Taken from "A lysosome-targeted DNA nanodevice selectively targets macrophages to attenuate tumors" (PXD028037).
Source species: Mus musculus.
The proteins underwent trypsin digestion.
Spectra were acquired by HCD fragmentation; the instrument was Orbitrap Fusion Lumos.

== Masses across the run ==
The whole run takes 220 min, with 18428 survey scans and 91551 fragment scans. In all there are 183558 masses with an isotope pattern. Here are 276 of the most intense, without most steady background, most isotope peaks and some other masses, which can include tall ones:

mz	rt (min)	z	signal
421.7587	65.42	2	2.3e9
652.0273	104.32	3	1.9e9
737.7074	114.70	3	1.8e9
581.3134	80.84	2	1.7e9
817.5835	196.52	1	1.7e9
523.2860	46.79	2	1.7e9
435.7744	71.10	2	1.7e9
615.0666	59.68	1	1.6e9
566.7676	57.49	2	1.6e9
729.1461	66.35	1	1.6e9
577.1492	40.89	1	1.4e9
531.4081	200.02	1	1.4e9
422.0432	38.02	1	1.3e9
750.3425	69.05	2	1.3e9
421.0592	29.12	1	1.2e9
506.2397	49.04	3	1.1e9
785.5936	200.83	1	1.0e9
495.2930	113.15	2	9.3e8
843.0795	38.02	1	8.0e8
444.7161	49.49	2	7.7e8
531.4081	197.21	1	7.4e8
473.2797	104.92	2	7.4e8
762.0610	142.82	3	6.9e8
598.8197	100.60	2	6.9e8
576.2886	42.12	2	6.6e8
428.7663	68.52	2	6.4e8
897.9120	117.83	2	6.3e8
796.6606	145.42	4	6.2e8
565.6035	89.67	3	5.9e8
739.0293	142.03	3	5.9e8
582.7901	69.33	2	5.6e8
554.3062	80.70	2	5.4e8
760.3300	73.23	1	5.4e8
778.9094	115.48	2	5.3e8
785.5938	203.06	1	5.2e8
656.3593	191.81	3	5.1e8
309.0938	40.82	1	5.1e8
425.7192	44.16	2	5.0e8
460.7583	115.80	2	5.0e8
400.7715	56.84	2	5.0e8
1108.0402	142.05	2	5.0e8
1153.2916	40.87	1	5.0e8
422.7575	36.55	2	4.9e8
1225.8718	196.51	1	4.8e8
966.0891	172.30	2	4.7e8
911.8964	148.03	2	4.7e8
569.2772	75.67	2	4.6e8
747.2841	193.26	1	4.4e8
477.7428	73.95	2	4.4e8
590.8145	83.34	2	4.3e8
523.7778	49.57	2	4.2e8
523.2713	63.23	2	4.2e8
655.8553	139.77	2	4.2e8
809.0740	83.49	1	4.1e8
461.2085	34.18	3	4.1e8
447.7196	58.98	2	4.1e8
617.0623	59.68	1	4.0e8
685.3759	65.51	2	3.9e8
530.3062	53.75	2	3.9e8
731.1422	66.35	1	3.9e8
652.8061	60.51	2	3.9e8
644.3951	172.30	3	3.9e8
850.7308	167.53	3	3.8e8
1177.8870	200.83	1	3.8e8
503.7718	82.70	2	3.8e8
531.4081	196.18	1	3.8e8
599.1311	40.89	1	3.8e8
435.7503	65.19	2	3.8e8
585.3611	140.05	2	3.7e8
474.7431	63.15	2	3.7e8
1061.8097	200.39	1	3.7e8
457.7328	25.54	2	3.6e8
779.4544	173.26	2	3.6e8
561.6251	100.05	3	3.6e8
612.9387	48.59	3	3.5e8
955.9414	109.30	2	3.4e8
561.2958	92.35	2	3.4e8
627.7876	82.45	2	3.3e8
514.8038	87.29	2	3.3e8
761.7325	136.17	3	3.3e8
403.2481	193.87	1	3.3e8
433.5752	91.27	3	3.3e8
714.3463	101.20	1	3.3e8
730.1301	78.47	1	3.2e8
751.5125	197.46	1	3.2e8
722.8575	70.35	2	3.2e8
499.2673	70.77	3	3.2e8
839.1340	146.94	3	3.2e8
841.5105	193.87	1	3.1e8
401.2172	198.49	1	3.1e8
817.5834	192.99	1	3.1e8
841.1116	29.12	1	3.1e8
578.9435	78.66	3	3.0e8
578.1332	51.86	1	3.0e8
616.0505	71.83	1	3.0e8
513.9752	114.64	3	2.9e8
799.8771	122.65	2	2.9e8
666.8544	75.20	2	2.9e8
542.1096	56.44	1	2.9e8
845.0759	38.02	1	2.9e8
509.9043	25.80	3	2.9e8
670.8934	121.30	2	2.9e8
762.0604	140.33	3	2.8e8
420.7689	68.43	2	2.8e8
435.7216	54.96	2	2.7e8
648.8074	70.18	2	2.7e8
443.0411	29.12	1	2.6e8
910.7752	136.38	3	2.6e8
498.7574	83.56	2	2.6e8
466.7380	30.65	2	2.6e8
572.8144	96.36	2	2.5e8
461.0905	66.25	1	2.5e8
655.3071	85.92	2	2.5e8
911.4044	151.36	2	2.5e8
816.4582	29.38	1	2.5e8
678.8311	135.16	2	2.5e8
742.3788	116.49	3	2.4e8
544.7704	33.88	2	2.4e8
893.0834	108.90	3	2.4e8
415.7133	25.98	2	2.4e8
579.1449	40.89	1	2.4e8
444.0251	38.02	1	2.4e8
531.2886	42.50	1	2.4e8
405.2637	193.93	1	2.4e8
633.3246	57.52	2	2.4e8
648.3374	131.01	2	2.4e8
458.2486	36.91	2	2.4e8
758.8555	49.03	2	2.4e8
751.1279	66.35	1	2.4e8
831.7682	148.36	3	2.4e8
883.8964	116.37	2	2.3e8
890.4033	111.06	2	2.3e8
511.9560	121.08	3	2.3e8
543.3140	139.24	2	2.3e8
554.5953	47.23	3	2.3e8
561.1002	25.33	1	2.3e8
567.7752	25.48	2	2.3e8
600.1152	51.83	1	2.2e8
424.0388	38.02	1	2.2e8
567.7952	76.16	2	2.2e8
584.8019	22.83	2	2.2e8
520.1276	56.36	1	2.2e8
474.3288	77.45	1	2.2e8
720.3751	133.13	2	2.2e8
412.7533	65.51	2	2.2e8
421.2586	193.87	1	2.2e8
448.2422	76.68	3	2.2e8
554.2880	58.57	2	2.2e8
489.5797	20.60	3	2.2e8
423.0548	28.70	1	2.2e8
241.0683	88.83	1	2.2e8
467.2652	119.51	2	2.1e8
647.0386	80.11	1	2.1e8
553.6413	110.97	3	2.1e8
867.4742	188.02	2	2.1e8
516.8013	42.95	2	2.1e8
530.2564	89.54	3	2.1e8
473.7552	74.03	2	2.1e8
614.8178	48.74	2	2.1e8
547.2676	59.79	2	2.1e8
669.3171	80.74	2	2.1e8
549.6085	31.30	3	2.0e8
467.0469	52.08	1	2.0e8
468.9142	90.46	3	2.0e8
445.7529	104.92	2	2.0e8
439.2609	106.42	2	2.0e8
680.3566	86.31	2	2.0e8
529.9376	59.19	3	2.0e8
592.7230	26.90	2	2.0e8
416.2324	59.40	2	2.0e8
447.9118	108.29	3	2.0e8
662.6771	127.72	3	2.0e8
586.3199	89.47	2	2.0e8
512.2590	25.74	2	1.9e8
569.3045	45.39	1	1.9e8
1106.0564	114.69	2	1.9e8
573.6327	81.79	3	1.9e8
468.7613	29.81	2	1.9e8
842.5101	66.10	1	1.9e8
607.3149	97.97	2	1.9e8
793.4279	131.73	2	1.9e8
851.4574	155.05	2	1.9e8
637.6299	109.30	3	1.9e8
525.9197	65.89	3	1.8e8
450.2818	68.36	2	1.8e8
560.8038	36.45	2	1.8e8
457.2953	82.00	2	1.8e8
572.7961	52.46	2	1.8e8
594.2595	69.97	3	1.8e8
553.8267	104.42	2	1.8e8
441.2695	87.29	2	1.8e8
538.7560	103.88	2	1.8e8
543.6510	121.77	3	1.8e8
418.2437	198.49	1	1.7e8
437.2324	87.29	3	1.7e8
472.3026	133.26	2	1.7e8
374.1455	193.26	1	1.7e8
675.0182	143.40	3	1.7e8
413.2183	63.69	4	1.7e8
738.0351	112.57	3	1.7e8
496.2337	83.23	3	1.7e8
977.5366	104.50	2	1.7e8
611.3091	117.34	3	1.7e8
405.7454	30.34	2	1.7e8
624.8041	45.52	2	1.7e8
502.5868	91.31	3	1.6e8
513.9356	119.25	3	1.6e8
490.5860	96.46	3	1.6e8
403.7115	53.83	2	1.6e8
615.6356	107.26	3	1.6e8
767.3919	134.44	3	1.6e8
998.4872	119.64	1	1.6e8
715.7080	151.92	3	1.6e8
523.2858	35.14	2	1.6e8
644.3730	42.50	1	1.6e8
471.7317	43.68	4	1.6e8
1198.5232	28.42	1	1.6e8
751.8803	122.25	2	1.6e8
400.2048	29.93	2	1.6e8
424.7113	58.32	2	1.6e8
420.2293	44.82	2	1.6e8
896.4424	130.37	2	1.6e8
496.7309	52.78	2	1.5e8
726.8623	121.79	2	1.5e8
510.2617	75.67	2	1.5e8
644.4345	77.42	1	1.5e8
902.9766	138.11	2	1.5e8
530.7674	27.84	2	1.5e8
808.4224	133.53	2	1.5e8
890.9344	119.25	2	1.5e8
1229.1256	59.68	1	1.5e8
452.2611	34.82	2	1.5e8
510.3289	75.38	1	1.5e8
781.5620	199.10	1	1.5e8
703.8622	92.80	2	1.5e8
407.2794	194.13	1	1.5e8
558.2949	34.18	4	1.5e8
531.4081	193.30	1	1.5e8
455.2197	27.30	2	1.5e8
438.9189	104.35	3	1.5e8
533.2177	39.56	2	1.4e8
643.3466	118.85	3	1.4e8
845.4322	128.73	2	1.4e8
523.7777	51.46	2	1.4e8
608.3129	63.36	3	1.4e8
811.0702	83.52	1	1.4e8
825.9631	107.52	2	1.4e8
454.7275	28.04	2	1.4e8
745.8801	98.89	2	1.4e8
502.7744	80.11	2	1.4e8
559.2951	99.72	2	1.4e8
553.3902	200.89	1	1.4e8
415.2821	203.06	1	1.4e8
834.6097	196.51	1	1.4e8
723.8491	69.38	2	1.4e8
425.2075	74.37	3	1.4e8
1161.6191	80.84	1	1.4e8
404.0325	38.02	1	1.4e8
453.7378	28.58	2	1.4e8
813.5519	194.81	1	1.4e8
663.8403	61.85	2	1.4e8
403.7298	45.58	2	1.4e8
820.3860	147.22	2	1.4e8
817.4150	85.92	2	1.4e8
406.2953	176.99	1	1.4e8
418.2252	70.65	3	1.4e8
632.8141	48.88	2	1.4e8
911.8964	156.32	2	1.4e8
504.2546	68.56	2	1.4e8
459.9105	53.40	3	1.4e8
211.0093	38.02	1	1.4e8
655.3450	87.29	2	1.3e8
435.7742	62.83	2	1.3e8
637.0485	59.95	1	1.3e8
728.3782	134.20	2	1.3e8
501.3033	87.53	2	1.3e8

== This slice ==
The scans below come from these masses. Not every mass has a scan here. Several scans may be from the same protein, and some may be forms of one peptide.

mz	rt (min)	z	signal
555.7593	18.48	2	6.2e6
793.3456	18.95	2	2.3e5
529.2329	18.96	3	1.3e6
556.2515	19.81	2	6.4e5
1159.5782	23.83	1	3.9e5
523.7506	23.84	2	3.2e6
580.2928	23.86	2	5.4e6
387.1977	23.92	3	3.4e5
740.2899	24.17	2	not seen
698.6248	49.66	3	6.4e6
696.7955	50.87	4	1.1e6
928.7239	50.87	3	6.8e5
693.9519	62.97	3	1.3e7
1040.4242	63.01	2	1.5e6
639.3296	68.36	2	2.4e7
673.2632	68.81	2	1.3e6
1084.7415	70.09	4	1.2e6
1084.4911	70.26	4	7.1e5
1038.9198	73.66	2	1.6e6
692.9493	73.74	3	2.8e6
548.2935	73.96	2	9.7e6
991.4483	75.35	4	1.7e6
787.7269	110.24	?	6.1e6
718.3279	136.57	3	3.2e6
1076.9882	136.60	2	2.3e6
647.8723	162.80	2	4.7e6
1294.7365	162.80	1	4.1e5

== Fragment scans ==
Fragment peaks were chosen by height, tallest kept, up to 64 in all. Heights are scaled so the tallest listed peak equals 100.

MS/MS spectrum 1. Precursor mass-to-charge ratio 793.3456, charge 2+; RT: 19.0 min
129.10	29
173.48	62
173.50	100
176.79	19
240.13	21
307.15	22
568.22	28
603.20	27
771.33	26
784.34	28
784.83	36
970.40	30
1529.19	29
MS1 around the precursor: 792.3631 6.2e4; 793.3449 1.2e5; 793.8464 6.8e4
Identified fragments:
y2: 307.15
y4: 568.22
y8: 970.40
y1-H2O: 129.10
b2-H2O: 240.13
parent-H2O++: 784.34
parent-NH3++: 784.83
Top candidate: KEGTAESDTVC[+57.0215]TC[+57.0215]K
Match probability: 60%
Next best: none
From: Tumor necrosis factor receptor superfamily member 5 (Cd40, P27512), if the peptide is right

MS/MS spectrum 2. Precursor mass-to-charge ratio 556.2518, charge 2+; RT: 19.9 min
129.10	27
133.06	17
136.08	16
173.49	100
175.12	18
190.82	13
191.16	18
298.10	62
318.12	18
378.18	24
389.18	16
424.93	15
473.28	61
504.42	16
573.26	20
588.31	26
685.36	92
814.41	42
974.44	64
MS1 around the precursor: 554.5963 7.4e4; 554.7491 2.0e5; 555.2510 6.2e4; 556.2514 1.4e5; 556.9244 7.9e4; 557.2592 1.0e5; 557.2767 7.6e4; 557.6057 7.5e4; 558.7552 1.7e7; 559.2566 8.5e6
Identified fragments:
y1: 175.12
y4: 473.28
y5: 588.31
y6: 685.36
y7: 814.41
y8: 974.44
b2: 298.10
Top candidate: HC[+57.0215]EPN[+0.9840]QGLR
Match probability: 98%
Next best: none
From: Tumor necrosis factor receptor superfamily member 5 (Cd40, P27512)

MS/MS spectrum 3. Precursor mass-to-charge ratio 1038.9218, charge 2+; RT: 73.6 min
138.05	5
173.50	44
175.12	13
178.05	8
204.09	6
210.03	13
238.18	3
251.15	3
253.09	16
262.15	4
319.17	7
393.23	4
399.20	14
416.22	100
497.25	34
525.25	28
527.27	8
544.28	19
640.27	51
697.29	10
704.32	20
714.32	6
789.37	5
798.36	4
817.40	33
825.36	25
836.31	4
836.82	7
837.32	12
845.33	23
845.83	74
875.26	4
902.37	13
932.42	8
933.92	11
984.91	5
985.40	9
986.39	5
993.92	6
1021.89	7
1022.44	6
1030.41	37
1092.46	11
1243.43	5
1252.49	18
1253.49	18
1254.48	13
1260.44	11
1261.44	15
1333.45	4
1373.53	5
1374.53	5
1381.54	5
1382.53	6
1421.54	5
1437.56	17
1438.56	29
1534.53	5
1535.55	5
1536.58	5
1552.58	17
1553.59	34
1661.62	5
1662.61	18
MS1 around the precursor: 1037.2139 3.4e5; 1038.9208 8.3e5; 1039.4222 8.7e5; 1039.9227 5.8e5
Identified fragments:
y1: 175.12
y2: 262.15
y3: 319.17
y4: 416.22
y5: 544.28
y6: 704.32
y7: 817.40
y8: 932.42
y9: 1092.46
y10: 1252.49
y12: 1437.56
y13: 1552.58
y14++: 845.33
b4: 525.25
b5: 640.27
b6: 697.29
b7: 825.36
b10: 1260.44
b11: 1373.53
b13: 1661.62
y4-NH3: 399.20
y13-NH3: 1535.55
y14-NH3++: 836.82
a4: 497.25
parent-NH3++: 1030.41
int(LH): 251.15
int(HD): 253.09
y14-NH3++ isotope: 837.32
y10 isotope: 1253.49
b10 isotope: 1261.44
b11 isotope: 1374.53
y12 isotope: 1438.56
Top candidate: [-17.0265]-QYLHDGQC[+57.0215]C[+57.0215]DLC[+57.0215]QPGSR
Match probability: 99%
Next best: none
From: Tumor necrosis factor receptor superfamily member 5 (Cd40, P27512)

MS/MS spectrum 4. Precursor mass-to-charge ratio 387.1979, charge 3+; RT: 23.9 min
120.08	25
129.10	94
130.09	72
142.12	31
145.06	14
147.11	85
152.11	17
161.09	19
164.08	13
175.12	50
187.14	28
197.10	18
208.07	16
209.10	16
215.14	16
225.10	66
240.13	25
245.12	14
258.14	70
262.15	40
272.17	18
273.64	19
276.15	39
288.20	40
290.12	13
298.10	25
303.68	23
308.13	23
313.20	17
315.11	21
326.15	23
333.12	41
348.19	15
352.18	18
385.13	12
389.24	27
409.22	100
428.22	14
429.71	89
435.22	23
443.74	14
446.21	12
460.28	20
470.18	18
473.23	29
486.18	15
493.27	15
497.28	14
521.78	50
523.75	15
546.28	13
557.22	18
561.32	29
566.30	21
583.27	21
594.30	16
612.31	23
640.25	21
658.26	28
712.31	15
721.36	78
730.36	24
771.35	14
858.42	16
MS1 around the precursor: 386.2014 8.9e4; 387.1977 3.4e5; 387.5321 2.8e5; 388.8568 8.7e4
Identified fragments:
y1: 147.11
y2: 276.15
y3: 389.24
y4: 460.28
y5: 561.32
y6: 721.36
y7: 858.42
y7++: 429.71
y8++: 473.23
y9++: 523.75
b2: 215.14
b7: 771.35
y1-H2O: 129.10
y1-NH3: 130.09
y2-H2O: 258.14
a2: 187.14
int(TSH-H2O): 308.13
int(C[+57.0215]TA-H2O): 315.11
int(TSH): 326.15
int(C[+57.0215]TA): 333.12
int(SHC[+57.0215]): 385.13
int(C[+57.0215]TAL): 446.21
int(HC[+57.0215]TA): 470.18
int(TSHC[+57.0215]): 486.18
Top candidate: LTSHC[+57.0215]TALEK
Match probability: 99%
Next best: none
From: Tumor necrosis factor receptor superfamily member 5 (Cd40, P27512)

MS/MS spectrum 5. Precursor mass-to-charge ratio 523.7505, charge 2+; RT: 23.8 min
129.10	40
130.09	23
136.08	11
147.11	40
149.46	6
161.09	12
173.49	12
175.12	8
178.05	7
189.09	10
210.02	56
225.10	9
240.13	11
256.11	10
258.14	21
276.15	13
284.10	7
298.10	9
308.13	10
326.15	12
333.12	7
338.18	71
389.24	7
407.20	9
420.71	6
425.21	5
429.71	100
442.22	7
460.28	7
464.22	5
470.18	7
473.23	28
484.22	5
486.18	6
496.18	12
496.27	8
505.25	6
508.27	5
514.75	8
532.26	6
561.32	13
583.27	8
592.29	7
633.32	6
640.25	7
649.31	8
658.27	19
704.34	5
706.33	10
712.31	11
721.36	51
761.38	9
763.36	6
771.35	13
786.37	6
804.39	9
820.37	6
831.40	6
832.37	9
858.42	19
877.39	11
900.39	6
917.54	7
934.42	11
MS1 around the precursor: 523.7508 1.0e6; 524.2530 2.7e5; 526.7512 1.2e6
Compared with scan 4, the neutral mass is about 113.09 Da lighter. Shared peaks include that scan's y2, y3, y4, y5, y6, y7, y7++ and y8++. Moved by the same mass: that scan's b7 to 658.27 (b6 here).
Identified fragments:
y1: 147.11
y2: 276.15
y3: 389.24
y4: 460.28
y5: 561.32
y6: 721.36
y7: 858.42
y7++: 429.71
y8++: 473.23
b2: 189.09
b3: 326.15
b4: 486.18
b6: 658.27
b7: 771.35
b8: 900.39
y1-H2O: 129.10
y1-NH3: 130.09
y2-H2O: 258.14
y7-H2O++: 420.71
y8-H2O++: 464.22
b3-H2O: 308.13
b6-H2O: 640.25
a2: 161.09
parent-H2O++: 514.75
int(SH): 225.10
int(HC[+57.0215]): 298.10
int(C[+57.0215]TA): 333.12
int(HC[+57.0215]TA): 470.18
Top candidate: TSHC[+57.0215]TALEK
Match probability: 99%
Next best: none
From: Tumor necrosis factor receptor superfamily member 5 (Cd40, P27512)

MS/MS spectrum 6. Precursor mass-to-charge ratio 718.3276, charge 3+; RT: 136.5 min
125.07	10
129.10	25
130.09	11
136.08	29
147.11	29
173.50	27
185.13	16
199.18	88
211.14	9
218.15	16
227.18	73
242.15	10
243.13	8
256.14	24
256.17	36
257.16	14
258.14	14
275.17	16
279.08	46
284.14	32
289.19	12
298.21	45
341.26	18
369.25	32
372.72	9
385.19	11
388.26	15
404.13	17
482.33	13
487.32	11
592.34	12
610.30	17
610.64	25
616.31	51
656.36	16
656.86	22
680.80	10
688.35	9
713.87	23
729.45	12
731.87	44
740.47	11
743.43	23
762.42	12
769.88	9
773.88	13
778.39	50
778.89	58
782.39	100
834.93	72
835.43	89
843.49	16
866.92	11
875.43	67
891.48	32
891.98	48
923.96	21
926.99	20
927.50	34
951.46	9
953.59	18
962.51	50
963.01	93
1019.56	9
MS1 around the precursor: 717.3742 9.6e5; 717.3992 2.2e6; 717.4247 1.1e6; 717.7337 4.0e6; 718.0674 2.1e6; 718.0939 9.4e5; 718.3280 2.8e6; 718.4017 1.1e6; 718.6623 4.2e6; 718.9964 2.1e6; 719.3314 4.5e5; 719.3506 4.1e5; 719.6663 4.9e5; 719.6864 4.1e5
Identified fragments:
y1: 147.11
y2: 275.17
y3: 388.26
y4: 487.32
y6: 729.45
y7: 843.49
y11++: 688.35
y12++: 731.87
y13++: 782.39
y14++: 875.43
y15++: 923.96
y15+++: 616.31
b3: 404.13
y1-H2O: 129.10
y1-NH3: 130.09
y2-H2O: 257.16
y2-NH3: 258.14
y8-H2O: 953.59
y13-NH3++: 773.88
y14-NH3++: 866.92
a2: 279.08
int(PWT): 385.19
Imm-Y: 136.08
Top candidate: C[+39.9949]YPWTSC[+57.0215]EDKNLEVLQK
Match probability: 75%
Next best: none
From: Tumor necrosis factor receptor superfamily member 5 (Cd40, P27512), if the peptide is right

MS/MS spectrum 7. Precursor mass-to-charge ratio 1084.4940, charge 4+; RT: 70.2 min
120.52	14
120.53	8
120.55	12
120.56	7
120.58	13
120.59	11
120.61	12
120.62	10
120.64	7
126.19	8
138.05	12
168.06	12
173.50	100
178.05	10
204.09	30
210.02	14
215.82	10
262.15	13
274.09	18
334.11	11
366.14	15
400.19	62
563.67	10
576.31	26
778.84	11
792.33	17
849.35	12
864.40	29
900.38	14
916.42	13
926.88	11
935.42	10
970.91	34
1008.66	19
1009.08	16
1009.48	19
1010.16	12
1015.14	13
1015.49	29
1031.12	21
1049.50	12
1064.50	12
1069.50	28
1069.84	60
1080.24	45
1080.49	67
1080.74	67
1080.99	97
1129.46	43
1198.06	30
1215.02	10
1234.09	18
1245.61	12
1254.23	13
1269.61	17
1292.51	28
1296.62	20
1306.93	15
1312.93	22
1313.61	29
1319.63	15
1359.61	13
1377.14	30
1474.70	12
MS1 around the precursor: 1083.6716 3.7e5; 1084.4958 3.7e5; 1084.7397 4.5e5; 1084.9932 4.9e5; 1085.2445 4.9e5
Identified fragments:
y2: 262.15
y5: 576.31
y9: 1049.50
y11: 1245.61
y15++: 864.40
y21++: 1198.06
y24++: 1319.63
y28+++: 1015.14
y29+++: 1069.50
b3: 400.19
b9: 1129.46
b10: 1292.51
b13++: 792.33
b14++: 849.35
b17++: 970.91
b16-NH3++: 926.88
parent-NH3++++: 1080.24
y29+++ isotope: 1069.84
parent-NH3++++ isotope: 1080.49
parent-NH3++++ 2nd isotope: 1080.74
parent-NH3++++ 3rd isotope: 1080.99
Top candidate: RQDPQEMEDYPGHNTAAPVQETLHGC[+57.0215]QPVTQEDGKESR
Match probability: 90%
Next best: none
From: Tumor necrosis factor receptor superfamily member 5 (Cd40, P27512)

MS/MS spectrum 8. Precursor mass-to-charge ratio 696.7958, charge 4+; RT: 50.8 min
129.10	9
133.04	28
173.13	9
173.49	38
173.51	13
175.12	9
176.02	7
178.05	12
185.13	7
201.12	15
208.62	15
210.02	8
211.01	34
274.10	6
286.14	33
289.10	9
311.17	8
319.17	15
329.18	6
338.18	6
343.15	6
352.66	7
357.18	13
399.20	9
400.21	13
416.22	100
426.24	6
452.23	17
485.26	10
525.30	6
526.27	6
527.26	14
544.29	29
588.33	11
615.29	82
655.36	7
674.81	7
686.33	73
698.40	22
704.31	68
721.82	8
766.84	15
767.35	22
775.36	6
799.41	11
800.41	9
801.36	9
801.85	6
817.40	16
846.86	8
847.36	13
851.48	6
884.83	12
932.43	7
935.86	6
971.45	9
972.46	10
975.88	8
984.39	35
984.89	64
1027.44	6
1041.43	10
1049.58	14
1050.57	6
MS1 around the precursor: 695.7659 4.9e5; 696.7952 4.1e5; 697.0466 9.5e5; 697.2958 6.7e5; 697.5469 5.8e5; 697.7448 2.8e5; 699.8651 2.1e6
Relative to scan 3, the neutral mass is about 707.33 Da heavier. Recurring here: that scan's y1, y3, y4, y5, y6, y7 and y8.
Identified fragments:
y1: 175.12
y3: 319.17
y4: 416.22
y4++: 208.62
y5: 544.29
y6: 704.31
y6++: 352.66
y7: 817.40
y8: 932.43
b2: 201.12
b13++: 766.84
b14++: 846.86
b16++: 984.39
y4-NH3: 399.20
y5-H2O: 526.27
y5-NH3: 527.26
b3-H2O: 343.15
b7-H2O: 801.36
b16-NH3++: 975.88
a2: 173.13
Imm-C(cam): 133.04
b13++ isotope: 767.35
b14++ isotope: 847.36
b16++ isotope: 984.89
Top candidate: VTC[+57.0215]SDKQYLHDGQC[+57.0215]C[+57.0215]DLC[+57.0215]QPGSR
Match probability: 90%
Next best: none
From: Tumor necrosis factor receptor superfamily member 5 (Cd40, P27512)

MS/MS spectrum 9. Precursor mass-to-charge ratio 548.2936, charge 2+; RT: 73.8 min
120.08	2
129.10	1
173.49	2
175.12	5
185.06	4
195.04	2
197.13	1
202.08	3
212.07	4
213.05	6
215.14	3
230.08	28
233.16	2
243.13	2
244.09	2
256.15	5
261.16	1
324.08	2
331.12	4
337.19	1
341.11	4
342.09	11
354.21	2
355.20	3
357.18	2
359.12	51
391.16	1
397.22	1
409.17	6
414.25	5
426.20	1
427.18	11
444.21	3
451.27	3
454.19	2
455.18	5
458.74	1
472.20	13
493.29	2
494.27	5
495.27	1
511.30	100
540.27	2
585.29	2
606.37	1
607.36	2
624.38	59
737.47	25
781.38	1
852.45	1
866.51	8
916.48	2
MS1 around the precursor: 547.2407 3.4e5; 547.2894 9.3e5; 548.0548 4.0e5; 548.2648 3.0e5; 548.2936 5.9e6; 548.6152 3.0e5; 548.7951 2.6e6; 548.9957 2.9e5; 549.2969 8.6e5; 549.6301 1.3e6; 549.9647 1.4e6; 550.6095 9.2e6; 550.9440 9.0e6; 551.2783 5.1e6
Identified fragments:
y1: 175.12
y4: 414.25
y5: 511.30
y5++: 256.15
y6: 624.38
y7: 737.47
y8: 866.51
b2: 230.08
b3: 359.12
b4: 472.20
b5: 585.29
y4-NH3: 397.22
y5-NH3: 494.27
y6-NH3: 607.36
b2-H2O: 212.07
b2-NH3: 213.05
b3-H2O: 341.11
b3-NH3: 342.09
b4-H2O: 454.19
b4-NH3: 455.18
a2: 202.08
a3: 331.12
a4: 444.21
int(EI-CO): 215.14
int(EI): 243.13
int(NE): 244.09
int(PPAA): 337.19
int(NEI): 357.18
Top candidate: DNEILPPAAR
Match probability: 99%
Next best: none
From: Tumor necrosis factor receptor superfamily member 5 (Cd40, P27512)

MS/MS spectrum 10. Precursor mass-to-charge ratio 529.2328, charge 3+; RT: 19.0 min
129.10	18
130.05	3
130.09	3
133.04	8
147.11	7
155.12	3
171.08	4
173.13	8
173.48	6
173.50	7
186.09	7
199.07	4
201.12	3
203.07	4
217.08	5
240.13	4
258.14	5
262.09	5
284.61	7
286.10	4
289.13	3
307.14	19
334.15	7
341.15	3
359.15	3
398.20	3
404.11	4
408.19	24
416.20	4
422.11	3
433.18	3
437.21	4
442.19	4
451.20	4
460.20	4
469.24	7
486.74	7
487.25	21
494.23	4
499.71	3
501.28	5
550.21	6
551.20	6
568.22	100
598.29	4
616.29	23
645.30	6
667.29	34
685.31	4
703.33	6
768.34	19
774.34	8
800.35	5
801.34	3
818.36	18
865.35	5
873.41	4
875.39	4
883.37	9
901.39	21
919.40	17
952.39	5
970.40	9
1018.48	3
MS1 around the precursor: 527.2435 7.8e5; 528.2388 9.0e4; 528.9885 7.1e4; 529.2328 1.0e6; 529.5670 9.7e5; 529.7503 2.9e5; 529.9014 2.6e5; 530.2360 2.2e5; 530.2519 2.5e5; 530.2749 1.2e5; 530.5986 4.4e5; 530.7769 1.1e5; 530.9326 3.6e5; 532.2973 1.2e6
Identified fragments:
y1: 147.11
y2: 307.14
y3: 408.19
y4: 568.22
y4++: 284.61
y5: 667.29
y5++: 334.15
y6: 768.34
y7: 883.37
y7++: 442.19
y8: 970.40
b2: 258.14
b5: 487.25
b6: 616.29
b7: 703.33
b8: 818.36
b9: 919.40
b9++: 460.20
b10: 1018.48
y1-H2O: 129.10
y1-NH3: 130.09
y2-H2O: 289.13
y4-H2O: 550.21
y4-NH3: 551.20
y7-H2O: 865.35
y7-H2O++: 433.18
y8-H2O: 952.39
b2-H2O: 240.13
b4-H2O: 398.20
b5-H2O: 469.24
b6-H2O: 598.29
b7-H2O: 685.31
b8-H2O: 800.35
b9-H2O: 901.39
b9-H2O++: 451.20
int(TV-CO): 173.13
int(ES-H2O): 199.07
int(TV): 201.12
int(SD): 203.07
int(ES): 217.08
int(C[+57.0215]T): 262.09
int(EGTA): 359.15
int(C[+57.0215]TC[+57.0215]-H2O): 404.11
int(C[+57.0215]TC[+57.0215]): 422.11
Imm-C(cam): 133.04
Top candidate: KEGTAESDTVC[+57.0215]TC[+57.0215]K
Match probability: 99%
Next best: none
From: Tumor necrosis factor receptor superfamily member 5 (Cd40, P27512)

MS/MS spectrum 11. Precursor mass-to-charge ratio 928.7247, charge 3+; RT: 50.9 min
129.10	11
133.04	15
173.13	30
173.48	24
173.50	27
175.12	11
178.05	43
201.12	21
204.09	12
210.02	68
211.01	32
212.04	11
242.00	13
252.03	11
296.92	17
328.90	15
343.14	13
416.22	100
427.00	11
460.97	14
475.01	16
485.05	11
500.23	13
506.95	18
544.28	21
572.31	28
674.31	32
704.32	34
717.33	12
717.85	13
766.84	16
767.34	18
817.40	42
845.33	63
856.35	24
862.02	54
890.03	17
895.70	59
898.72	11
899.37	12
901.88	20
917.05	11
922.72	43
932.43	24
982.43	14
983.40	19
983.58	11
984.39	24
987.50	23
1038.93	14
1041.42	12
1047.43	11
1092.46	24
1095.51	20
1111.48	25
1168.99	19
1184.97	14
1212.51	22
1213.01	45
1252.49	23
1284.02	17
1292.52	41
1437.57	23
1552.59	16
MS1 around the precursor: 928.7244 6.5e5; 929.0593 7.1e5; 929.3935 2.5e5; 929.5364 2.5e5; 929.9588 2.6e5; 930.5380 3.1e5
Same neutral mass as scan 8, in a different charge state and at about the same time. The peaks in common include that scan's b13++, b16++, y1, y4, y5, y6, y7 and y8.
Identified fragments:
y1: 175.12
y4: 416.22
y5: 544.28
y6: 704.32
y7: 817.40
y8: 932.43
y9: 1092.46
y10: 1252.49
y12: 1437.57
y13: 1552.59
y14++: 845.33
y15++: 901.88
y16++: 983.40
y17++: 1047.43
y18++: 1111.48
y19++: 1168.99
y20++: 1212.51
y21++: 1292.52
y21+++: 862.02
y22+++: 895.70
b2: 201.12
b8: 982.43
b9: 1095.51
b11++: 674.31
b13++: 766.84
b16++: 984.39
b19++: 1184.97
y17-NH3++: 1038.93
y21-NH3++: 1284.02
b3-H2O: 343.14
a2: 173.13
parent-H2O+++: 922.72
Imm-C(cam): 133.04
b13++ isotope: 767.34
y20++ isotope: 1213.01
Top candidate: VTC[+57.0215]SDKQYLHDGQC[+57.0215]C[+57.0215]DLC[+57.0215]QPGSR
Match probability: 99%
Next best: none
From: Tumor necrosis factor receptor superfamily member 5 (Cd40, P27512)

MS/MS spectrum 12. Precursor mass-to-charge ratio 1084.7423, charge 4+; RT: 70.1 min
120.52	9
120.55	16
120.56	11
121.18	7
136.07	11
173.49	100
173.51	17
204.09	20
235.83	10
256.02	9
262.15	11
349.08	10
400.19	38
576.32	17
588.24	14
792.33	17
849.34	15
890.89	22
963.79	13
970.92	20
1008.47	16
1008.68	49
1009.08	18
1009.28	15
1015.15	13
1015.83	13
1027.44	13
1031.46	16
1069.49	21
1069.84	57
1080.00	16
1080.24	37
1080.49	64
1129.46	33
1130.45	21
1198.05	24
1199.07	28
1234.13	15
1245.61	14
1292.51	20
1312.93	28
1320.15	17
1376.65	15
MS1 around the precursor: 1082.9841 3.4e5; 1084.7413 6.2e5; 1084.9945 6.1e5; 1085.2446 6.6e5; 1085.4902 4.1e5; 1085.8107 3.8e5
Identified fragments:
y2: 262.15
y5: 576.32
y11: 1245.61
y21++: 1198.05
y25++: 1376.65
y26+++: 963.79
y28+++: 1015.15
y29+++: 1069.49
b3: 400.19
b9: 1129.46
b10: 1292.51
b13++: 792.33
b14++: 849.34
b17++: 970.92
y9-H2O: 1031.46
parent-H2O++++: 1080.00
parent-NH3++++: 1080.24
Imm-Y: 136.07
parent-NH3++++ isotope: 1080.49
Top candidate: RQDPQEMEDYPGHNTAAPVQETLHGC[+57.0215]QPVTQEDGKESR selected as M+1
Match probability: 90%
Next best: none
From: Tumor necrosis factor receptor superfamily member 5 (Cd40, P27512)

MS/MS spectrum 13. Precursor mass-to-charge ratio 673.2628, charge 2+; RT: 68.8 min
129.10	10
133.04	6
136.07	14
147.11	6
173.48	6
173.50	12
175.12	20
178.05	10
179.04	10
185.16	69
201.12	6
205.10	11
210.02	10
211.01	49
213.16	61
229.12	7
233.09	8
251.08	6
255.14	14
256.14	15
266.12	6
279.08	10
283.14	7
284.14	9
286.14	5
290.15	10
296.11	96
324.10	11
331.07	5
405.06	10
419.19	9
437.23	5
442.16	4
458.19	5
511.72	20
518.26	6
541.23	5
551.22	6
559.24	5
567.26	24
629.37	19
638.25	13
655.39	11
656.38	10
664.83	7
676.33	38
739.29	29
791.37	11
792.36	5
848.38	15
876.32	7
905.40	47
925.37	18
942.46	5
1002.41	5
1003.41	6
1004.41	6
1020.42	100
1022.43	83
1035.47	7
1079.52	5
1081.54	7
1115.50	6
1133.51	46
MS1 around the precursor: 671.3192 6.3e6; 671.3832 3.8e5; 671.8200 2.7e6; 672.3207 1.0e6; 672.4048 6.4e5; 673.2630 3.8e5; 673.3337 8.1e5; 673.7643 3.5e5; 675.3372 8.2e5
Identified fragments:
y1: 147.11
y4: 551.22
y5: 638.25
y6: 739.29
y7: 925.37
y8: 1022.43
y8++: 511.72
b2: 324.10
y1-H2O: 129.10
y8-H2O: 1004.41
a1: 133.04
a2: 296.11
Imm-Y: 136.07
Top candidate: C[+57.0215]YPWTSC[+57.0215]EDK
Match probability: 99%
Next best: none
From: Tumor necrosis factor receptor superfamily member 5 (Cd40, P27512)

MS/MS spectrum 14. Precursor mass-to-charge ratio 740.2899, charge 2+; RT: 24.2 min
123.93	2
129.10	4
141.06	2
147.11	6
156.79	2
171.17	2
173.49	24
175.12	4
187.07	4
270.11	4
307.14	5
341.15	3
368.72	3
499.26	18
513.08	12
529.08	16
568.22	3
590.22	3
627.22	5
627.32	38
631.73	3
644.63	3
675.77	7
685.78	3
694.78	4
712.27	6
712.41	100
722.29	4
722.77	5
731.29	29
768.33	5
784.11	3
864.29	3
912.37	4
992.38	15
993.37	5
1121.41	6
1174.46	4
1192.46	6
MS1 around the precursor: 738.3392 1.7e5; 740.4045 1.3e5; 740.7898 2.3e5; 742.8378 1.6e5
Against scan 10, the neutral mass is about 106.11 Da lighter. The peaks in common include that scan's y1, y2, y4 and y6. Shifted by that mass: scan 10's b10 to 912.37 (b9 here).
Identified fragments:
y1: 147.11
y2: 307.14
y4: 568.22
y6: 768.33
y8: 992.38
y9: 1121.41
y10: 1192.46
y12++: 675.77
b2: 187.07
b9: 912.37
y1-H2O: 129.10
y10-H2O: 1174.46
b3-H2O: 270.11
b4-H2O: 341.15
parent-H2O++: 731.29
Top candidate: EGTAESDTVC[+57.0215]TC[+57.0215]K + a sodium ion in place of a proton (+21.982 Da) (site open)
Match probability: 90%
Next best: none
From: Tumor necrosis factor receptor superfamily member 5 (Cd40, P27512)

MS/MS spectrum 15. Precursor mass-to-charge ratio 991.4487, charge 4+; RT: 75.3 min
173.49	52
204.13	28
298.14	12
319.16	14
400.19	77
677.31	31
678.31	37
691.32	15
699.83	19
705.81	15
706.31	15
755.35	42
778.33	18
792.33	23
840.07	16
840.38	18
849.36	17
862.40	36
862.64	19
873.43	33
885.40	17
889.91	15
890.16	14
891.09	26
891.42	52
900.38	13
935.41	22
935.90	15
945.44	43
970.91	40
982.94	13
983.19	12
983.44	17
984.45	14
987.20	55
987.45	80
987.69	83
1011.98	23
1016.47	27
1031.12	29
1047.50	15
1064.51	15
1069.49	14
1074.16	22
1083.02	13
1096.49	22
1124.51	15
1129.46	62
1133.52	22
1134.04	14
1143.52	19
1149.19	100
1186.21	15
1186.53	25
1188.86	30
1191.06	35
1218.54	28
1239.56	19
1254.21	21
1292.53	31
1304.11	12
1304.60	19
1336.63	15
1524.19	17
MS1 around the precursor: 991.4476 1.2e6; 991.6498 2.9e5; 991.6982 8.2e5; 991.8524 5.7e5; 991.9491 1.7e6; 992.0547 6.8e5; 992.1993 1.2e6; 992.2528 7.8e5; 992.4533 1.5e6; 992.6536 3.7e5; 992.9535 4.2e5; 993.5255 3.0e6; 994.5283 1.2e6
Against scan 7, this peptide measures about 372.18 Da lighter. Recurring here: that scan's b3, b9, b10, b13++, b14++ and b17++. Shifted by that mass, divided by the ion's charge: scan 7's y5 to 204.13 (y2 here), y9 to 677.31 (y6 here), y11 to 873.43 (y8 here), y15++ to 678.31 (y12++ here), y21++ to 1011.98 (y18++ here).
Identified fragments:
y2: 204.13
y3: 319.16
y6: 677.31
y8: 873.43
y11: 1218.54
y12++: 678.31
y18++: 1011.98
y19++: 1047.50
y20++: 1083.02
y21++: 1133.52
y25+++: 891.09
y26+++: 945.44
b3: 400.19
b7: 885.40
b9: 1129.46
b10: 1292.53
b13++: 792.33
b14++: 849.36
b16++: 935.41
b17++: 970.91
b23++: 1304.60
y9-NH3: 984.45
y10-H2O: 1143.52
b20-NH3++: 1124.51
parent-NH3++++: 987.20
y25+++ isotope: 891.42
parent-NH3++++ isotope: 987.45
parent-NH3++++ 2nd isotope: 987.69
Top candidate: RQDPQEMEDYPGHNTAAPVQETLHGC[+57.0215]QPVTQEDGK
Match probability: 90%
Next best: none
From: Tumor necrosis factor receptor superfamily member 5 (Cd40, P27512)

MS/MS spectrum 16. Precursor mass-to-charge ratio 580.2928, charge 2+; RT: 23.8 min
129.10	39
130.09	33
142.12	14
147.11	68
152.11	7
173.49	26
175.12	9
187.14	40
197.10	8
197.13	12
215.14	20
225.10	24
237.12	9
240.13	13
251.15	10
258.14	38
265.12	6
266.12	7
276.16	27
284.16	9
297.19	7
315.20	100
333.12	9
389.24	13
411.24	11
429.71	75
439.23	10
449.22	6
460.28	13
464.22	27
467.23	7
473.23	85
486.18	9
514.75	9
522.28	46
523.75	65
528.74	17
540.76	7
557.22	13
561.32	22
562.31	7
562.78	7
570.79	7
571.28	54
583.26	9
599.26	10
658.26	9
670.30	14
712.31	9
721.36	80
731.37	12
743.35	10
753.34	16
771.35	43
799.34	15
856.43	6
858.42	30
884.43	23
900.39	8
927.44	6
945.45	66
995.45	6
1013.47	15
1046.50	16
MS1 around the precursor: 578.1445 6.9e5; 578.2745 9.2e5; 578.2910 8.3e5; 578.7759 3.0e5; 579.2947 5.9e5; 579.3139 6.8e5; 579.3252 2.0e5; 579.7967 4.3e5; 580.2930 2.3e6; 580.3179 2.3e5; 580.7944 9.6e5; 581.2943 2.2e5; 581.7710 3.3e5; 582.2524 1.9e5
The same neutral mass as scan 4, at another charge and at about the same time. Recurring here: scan 4's y3, y4, y5, y6, y7, y7++, y8++ and y9++.
Identified fragments:
y1: 147.11
y2: 276.16
y3: 389.24
y4: 460.28
y5: 561.32
y6: 721.36
y7: 858.42
y7++: 429.71
y8: 945.45
y8++: 473.23
y9: 1046.50
y9++: 523.75
b2: 215.14
b4: 439.23
b5: 599.26
b7: 771.35
b8: 884.43
b9: 1013.47
y1-H2O: 129.10
y1-NH3: 130.09
y2-H2O: 258.14
y8-H2O: 927.44
y8-H2O++: 464.22
y9-H2O++: 514.75
b2-H2O: 197.13
b3-H2O: 284.16
b7-H2O: 753.34
a2: 187.14
a4: 411.24
a7: 743.35
a8: 856.43
parent-H2O++: 571.28
int(SH-CO): 197.10
int(SH): 225.10
int(C[+57.0215]TA): 333.12
int(TSHC[+57.0215]): 486.18
Top candidate: LTSHC[+57.0215]TALEK
Match probability: 99%
Next best: none
From: Tumor necrosis factor receptor superfamily member 5 (Cd40, P27512)

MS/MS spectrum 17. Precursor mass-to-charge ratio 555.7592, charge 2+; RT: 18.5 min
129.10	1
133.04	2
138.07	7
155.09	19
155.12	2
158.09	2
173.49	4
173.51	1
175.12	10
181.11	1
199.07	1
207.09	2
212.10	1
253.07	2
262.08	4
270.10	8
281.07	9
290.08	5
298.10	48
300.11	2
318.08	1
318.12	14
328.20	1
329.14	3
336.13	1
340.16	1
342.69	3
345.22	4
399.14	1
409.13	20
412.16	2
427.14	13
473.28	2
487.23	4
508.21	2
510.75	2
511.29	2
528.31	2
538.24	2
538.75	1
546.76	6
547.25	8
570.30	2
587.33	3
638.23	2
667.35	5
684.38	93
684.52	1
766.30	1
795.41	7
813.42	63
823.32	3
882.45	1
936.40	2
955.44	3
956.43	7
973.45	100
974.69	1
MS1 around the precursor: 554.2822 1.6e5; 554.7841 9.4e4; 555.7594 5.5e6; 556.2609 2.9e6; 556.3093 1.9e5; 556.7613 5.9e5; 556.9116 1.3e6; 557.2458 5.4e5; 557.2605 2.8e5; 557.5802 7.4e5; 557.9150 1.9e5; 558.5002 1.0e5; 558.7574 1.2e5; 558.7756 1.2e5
Compared with scan 2, this peptide measures about 0.99 Da lighter. Shared peaks include scan 2's b2, y1 and y4. Moved by the same mass: scan 2's y5 to 587.33, y6 to 684.38, y7 to 813.42, y8 to 973.45.
Identified fragments:
y1: 175.12
y3: 345.22
y4: 473.28
y5: 587.33
y6: 684.38
y6++: 342.69
y7: 813.42
y8: 973.45
y8++: 487.23
b2: 298.10
b3: 427.14
b5: 638.23
b6: 766.30
b7: 823.32
b7++: 412.16
b8: 936.40
y1-NH3: 158.09
y3-NH3: 328.20
y5-NH3: 570.30
y6-NH3: 667.35
y7-H2O: 795.41
y8-H2O: 955.44
y8-NH3: 956.43
b3-H2O: 409.13
a2: 270.10
a3: 399.14
parent-H2O++: 546.76
parent-NH3++: 547.25
int(PN): 212.10
int(C[+57.0215]E-CO): 262.08
int(C[+57.0215]E): 290.08
int(PNQ): 340.16
Imm-C(cam): 133.04
Top candidate: HC[+57.0215]EPNQGLR
Match probability: 99%
Next best: none
From: Tumor necrosis factor receptor superfamily member 5 (Cd40, P27512)

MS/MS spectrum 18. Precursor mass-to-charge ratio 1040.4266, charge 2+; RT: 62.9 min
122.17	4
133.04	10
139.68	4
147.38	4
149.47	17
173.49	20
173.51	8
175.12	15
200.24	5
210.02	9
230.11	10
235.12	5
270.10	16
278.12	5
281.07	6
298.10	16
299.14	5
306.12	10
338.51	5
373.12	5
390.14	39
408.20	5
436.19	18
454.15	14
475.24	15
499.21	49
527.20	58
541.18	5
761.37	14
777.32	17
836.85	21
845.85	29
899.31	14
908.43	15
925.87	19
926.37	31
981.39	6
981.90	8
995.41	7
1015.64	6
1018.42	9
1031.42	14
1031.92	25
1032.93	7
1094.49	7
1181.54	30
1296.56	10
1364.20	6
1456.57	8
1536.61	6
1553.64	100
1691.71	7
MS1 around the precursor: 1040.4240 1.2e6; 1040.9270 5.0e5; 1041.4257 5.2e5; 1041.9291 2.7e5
Identified fragments:
y1: 175.12
y3: 475.24
y6: 761.37
y7: 908.43
y9: 1094.49
y10: 1181.54
y11: 1296.56
y12: 1456.57
y13: 1553.64
y13++: 777.32
y14++: 845.85
y15++: 925.87
b2: 230.11
b3: 390.14
b4: 527.20
b7: 899.31
y13-NH3: 1536.61
y14-H2O++: 836.85
y16-NH3++: 981.39
b3-NH3: 373.12
a4: 499.21
parent-H2O++: 1031.42
parent-NH3++: 1031.92
int(C[+57.0215]H-CO): 270.10
int(C[+57.0215]H): 298.10
Imm-C(cam): 133.04
y15++ isotope: 926.37
y16-NH3++ isotope: 981.90
Top candidate: TQC[+57.0215]HPC[+57.0215]DSGEFSAQWNR
Match probability: 99%
Next best: none
From: Tumor necrosis factor receptor superfamily member 5 (Cd40, P27512)

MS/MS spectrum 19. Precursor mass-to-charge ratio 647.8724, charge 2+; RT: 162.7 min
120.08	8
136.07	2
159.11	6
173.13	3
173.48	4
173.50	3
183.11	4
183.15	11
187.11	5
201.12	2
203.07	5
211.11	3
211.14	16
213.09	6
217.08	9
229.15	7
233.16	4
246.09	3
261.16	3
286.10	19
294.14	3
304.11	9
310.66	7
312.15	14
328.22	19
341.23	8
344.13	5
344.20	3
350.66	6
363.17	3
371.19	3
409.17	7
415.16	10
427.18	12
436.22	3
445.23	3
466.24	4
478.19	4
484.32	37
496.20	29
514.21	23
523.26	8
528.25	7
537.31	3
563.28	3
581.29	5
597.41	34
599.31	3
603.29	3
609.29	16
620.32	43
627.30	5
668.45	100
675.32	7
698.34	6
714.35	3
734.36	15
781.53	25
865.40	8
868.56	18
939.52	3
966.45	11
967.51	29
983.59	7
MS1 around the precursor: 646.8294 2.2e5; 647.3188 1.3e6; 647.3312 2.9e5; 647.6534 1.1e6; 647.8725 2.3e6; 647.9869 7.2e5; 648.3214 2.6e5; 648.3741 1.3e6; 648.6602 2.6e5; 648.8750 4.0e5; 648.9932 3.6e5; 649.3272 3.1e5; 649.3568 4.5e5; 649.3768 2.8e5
Identified fragments:
y3: 328.22
y4: 484.32
y5: 597.41
y6: 668.45
y7: 781.53
y8: 868.56
y9: 983.59
b2: 211.11
b3: 312.15
b4: 427.18
b5: 514.21
b6: 627.30
b7: 698.34
b9: 967.51
b3-H2O: 294.14
b4-H2O: 409.17
b5-H2O: 496.20
b6-H2O: 609.29
a2: 183.11
a6: 599.31
a9: 939.52
int(VT-CO): 173.13
int(PL-CO): 183.15
int(VT): 201.12
int(DS): 203.07
int(PL): 211.14
int(TD): 217.08
int(TDS-H2O): 286.10
int(TDS): 304.11
int(ALR): 341.23
Top candidate: [-17.0265]-QVTDSIALRPLV
Match probability: 99%
Next best: none
From: Tumor necrosis factor receptor superfamily member 5 (Cd40, P27512)
Probable co-eluting peptide: VSPDMAIFITMNPGYAGR (3+, m/z 647.32): b2 187.11, y4 466.24, y5 523.26, y6 620.32, b7 714.35, y7 734.36, y8 865.40, y9 966.45

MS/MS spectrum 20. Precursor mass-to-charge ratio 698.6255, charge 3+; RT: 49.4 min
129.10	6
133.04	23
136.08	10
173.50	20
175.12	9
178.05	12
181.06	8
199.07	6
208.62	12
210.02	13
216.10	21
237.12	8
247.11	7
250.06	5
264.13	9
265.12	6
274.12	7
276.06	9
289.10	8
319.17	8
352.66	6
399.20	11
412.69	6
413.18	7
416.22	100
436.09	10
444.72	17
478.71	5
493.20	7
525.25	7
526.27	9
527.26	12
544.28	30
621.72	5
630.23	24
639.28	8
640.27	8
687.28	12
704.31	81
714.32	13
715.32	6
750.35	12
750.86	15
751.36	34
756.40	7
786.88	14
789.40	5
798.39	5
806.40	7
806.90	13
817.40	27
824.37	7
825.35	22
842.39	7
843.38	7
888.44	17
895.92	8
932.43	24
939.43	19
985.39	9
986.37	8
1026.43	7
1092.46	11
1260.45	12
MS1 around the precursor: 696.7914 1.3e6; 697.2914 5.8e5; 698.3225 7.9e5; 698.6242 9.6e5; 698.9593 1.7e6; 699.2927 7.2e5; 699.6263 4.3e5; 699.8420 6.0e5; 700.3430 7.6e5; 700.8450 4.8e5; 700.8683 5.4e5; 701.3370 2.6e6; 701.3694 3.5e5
Compared with scan 3, this peptide measures about 17.03 Da heavier. Recurring here: scan 3's y1, y3, y4, y5, y6, y7, y8 and y9. Moved by the same mass: that scan's b6 to 714.32, b7 to 842.39.
Identified fragments:
y1: 175.12
y3: 319.17
y4: 416.22
y4++: 208.62
y5: 544.28
y6: 704.31
y6++: 352.66
y7: 817.40
y8: 932.43
y9: 1092.46
b6: 714.32
b7: 842.39
y4-NH3: 399.20
y5-H2O: 526.27
y5-NH3: 527.26
y6-NH3: 687.28
b2-H2O: 274.12
b4-NH3: 525.25
b5-NH3: 640.27
b7-H2O: 824.37
b7-NH3: 825.35
b7-H2O++: 412.69
b7-NH3++: 413.18
b8-NH3: 985.39
b8-NH3++: 493.20
b10-NH3: 1260.45
b10-H2O++: 630.23
a2: 264.13
int(C[+57.0215]D): 276.06
int(QC[+57.0215]): 289.10
int(C[+57.0215]C[+57.0215]D): 436.09
Imm-C(cam): 133.04
Imm-Y: 136.08
Top candidate: QYLHDGQC[+57.0215]C[+57.0215]DLC[+57.0215]QPGSR
Match probability: 99%
Next best: none
From: Tumor necrosis factor receptor superfamily member 5 (Cd40, P27512)

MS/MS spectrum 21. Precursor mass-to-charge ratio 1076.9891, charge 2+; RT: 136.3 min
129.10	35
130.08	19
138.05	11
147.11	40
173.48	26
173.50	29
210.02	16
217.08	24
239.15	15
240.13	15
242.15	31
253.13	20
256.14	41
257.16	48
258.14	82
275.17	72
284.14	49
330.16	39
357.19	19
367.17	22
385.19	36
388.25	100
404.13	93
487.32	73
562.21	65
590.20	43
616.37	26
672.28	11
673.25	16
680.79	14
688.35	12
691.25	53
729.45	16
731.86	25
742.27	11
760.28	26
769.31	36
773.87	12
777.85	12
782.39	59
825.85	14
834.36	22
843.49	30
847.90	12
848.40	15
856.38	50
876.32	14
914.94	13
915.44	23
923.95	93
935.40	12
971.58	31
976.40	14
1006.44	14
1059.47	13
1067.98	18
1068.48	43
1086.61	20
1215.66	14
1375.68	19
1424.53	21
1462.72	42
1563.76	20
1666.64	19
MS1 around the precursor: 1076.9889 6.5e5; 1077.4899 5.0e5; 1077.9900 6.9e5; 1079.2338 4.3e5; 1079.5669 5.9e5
Identified fragments:
y1: 147.11
y2: 275.17
y3: 388.25
y4: 487.32
y5: 616.37
y6: 729.45
y7: 843.49
y8: 971.58
y9: 1086.61
y10: 1215.66
y11: 1375.68
y11++: 688.35
y12: 1462.72
y12++: 731.86
y13: 1563.76
y13++: 782.39
y15++: 923.95
b3: 404.13
b4: 590.20
b5: 691.25
b11: 1424.53
b12++: 769.31
b13: 1666.64
y1-H2O: 129.10
y1-NH3: 130.08
y2-H2O: 257.16
y2-NH3: 258.14
y13-NH3++: 773.87
y15-H2O++: 914.94
y15-NH3++: 915.44
b5-H2O: 673.25
b6-H2O: 760.28
a4: 562.21
parent-H2O++: 1067.98
parent-NH3++: 1068.48
int(LQ): 242.15
int(PW-CO): 256.14
int(PW): 284.14
int(PWT-H2O): 367.17
int(PWT): 385.19
Top candidate: C[+39.9949]YPWTSC[+57.0215]EDKNLEVLQK
Match probability: 75%
Next best: none
From: Tumor necrosis factor receptor superfamily member 5 (Cd40, P27512), if the peptide is right

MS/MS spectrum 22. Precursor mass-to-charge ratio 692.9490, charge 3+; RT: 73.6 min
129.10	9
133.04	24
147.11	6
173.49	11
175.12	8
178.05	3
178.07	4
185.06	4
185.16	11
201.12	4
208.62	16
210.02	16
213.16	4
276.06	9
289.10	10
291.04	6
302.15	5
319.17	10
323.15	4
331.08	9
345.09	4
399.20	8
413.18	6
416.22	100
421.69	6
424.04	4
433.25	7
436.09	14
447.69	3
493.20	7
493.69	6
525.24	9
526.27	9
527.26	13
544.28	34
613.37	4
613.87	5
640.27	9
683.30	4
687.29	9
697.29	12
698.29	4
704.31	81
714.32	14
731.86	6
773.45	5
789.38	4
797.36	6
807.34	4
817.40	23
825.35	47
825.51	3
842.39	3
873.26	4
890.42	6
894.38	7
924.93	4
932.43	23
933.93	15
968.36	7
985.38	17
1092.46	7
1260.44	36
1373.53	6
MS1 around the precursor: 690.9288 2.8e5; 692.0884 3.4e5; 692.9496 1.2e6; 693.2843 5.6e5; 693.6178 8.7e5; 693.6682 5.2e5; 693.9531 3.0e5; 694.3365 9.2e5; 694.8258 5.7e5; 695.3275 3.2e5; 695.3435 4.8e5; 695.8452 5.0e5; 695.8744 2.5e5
Same neutral mass as scan 3, in a different charge state and at about the same time. Shared peaks include that scan's y1, y3, y4, y5, y6, y7, y8 and y9.
Identified fragments:
y1: 175.12
y3: 319.17
y4: 416.22
y4++: 208.62
y5: 544.28
y6: 704.31
y7: 817.40
y8: 932.43
y9: 1092.46
b4: 525.24
b5: 640.27
b6: 697.29
b7: 825.35
b7++: 413.18
b8: 985.38
b8++: 493.20
b10: 1260.44
b11: 1373.53
y3-NH3: 302.15
y4-NH3: 399.20
y5-H2O: 526.27
y5-NH3: 527.26
y6-NH3: 687.29
b7-H2O: 807.34
b8-NH3: 968.36
a7: 797.36
int(C[+57.0215]D): 276.06
int(QC[+57.0215]): 289.10
int(C[+57.0215]C[+57.0215]D): 436.09
Imm-C(cam): 133.04
Top candidate: [-17.0265]-QYLHDGQC[+57.0215]C[+57.0215]DLC[+57.0215]QPGSR
Match probability: 99%
Next best: none
From: Tumor necrosis factor receptor superfamily member 5 (Cd40, P27512)

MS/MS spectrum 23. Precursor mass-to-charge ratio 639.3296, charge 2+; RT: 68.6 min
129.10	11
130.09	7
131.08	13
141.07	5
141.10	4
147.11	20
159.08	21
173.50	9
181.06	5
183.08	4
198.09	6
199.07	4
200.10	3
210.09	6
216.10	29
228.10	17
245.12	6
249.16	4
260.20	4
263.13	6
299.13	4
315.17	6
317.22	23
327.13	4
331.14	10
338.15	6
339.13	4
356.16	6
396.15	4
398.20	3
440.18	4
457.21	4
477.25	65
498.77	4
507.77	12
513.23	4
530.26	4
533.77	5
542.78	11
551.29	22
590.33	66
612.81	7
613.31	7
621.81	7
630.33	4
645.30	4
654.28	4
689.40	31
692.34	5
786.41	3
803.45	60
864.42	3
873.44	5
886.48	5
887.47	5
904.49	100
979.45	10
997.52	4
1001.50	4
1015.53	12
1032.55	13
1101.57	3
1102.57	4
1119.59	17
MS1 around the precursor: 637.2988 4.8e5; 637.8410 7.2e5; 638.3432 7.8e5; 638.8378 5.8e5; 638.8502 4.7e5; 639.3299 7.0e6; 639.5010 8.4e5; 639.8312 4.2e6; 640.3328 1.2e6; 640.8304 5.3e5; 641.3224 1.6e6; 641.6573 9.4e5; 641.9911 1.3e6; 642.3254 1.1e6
Identified fragments:
y1: 147.11
y2: 260.20
y3: 317.22
y4: 477.25
y5: 590.33
y6: 689.40
y7: 803.45
y8: 904.49
y9: 1032.55
y10: 1119.59
b2: 159.08
y1-H2O: 129.10
y1-NH3: 130.09
y7-NH3: 786.41
y8-H2O: 886.48
y8-NH3: 887.47
y9-NH3: 1015.53
y9-H2O++: 507.77
y10-H2O: 1101.57
y10-NH3: 1102.57
y10-H2O++: 551.29
b2-H2O: 141.07
b3-H2O: 228.10
b4-H2O: 356.16
b5-H2O: 457.21
a2: 131.08
parent-H2O++: 630.33
int(SQ-H2O): 198.09
int(SQ): 216.10
int(TNV): 315.17
int(IC[+57.0215]G): 331.14
Top candidate: GTSQTNVIC[+57.0215]GLK
Match probability: 99%
Next best: none
From: Tumor necrosis factor receptor superfamily member 5 (Cd40, P27512)

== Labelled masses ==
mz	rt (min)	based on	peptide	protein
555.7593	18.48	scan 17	HC[+57.0215]EPNQGLR	Cd40
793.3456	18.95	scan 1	KEGTAESDTVC[+57.0215]TC[+57.0215]K (uncertain)	Cd40, if the peptide is right
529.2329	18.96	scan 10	KEGTAESDTVC[+57.0215]TC[+57.0215]K	Cd40
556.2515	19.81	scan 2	HC[+57.0215]EPN[+0.9840]QGLR	Cd40
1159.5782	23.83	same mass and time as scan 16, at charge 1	LTSHC[+57.0215]TALEK	Cd40
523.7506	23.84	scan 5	TSHC[+57.0215]TALEK	Cd40
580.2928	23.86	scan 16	LTSHC[+57.0215]TALEK	Cd40
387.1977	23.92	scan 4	LTSHC[+57.0215]TALEK	Cd40
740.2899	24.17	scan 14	EGTAESDTVC[+57.0215]TC[+57.0215]K with a sodium ion in place of a proton (+21.982 Da); the site is not settled	Cd40
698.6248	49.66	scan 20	QYLHDGQC[+57.0215]C[+57.0215]DLC[+57.0215]QPGSR	Cd40
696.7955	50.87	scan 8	VTC[+57.0215]SDKQYLHDGQC[+57.0215]C[+57.0215]DLC[+57.0215]QPGSR	Cd40
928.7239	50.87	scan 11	VTC[+57.0215]SDKQYLHDGQC[+57.0215]C[+57.0215]DLC[+57.0215]QPGSR	Cd40
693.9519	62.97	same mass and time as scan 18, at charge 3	TQC[+57.0215]HPC[+57.0215]DSGEFSAQWNR	Cd40
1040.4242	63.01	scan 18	TQC[+57.0215]HPC[+57.0215]DSGEFSAQWNR	Cd40
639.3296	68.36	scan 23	GTSQTNVIC[+57.0215]GLK	Cd40
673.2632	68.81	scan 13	C[+57.0215]YPWTSC[+57.0215]EDK	Cd40
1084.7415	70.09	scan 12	RQDPQEMEDYPGHNTAAPVQETLHGC[+57.0215]QPVTQEDGKESR selected as M+1	Cd40
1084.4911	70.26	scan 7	RQDPQEMEDYPGHNTAAPVQETLHGC[+57.0215]QPVTQEDGKESR	Cd40
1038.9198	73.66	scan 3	[-17.0265]-QYLHDGQC[+57.0215]C[+57.0215]DLC[+57.0215]QPGSR	Cd40
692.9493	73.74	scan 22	[-17.0265]-QYLHDGQC[+57.0215]C[+57.0215]DLC[+57.0215]QPGSR	Cd40
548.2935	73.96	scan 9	DNEILPPAAR	Cd40
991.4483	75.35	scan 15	RQDPQEMEDYPGHNTAAPVQETLHGC[+57.0215]QPVTQEDGK	Cd40
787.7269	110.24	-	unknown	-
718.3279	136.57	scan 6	C[+39.9949]YPWTSC[+57.0215]EDKNLEVLQK (uncertain)	Cd40, if the peptide is right
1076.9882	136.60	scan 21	C[+39.9949]YPWTSC[+57.0215]EDKNLEVLQK (uncertain)	Cd40, if the peptide is right
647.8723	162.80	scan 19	[-17.0265]-QVTDSIALRPLV	Cd40
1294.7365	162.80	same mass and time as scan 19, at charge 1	[-17.0265]-QVTDSIALRPLV	Cd40

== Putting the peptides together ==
- Scans 2, 3, 4, 5, 7, 8, 9, 10, 11, 12, 13, 14, 15, 16, 17, 18, 19, 20, 22 and 23: 14 peptides of Tumor necrosis factor receptor superfamily member 5 (Cd40, P27512). These scans cover residues 24-73, 82-90, 93-106, 161-170, 178-189, 224-271 and 278-289 of its 289 residues. Scans 1, 6 and 21 may belong here too.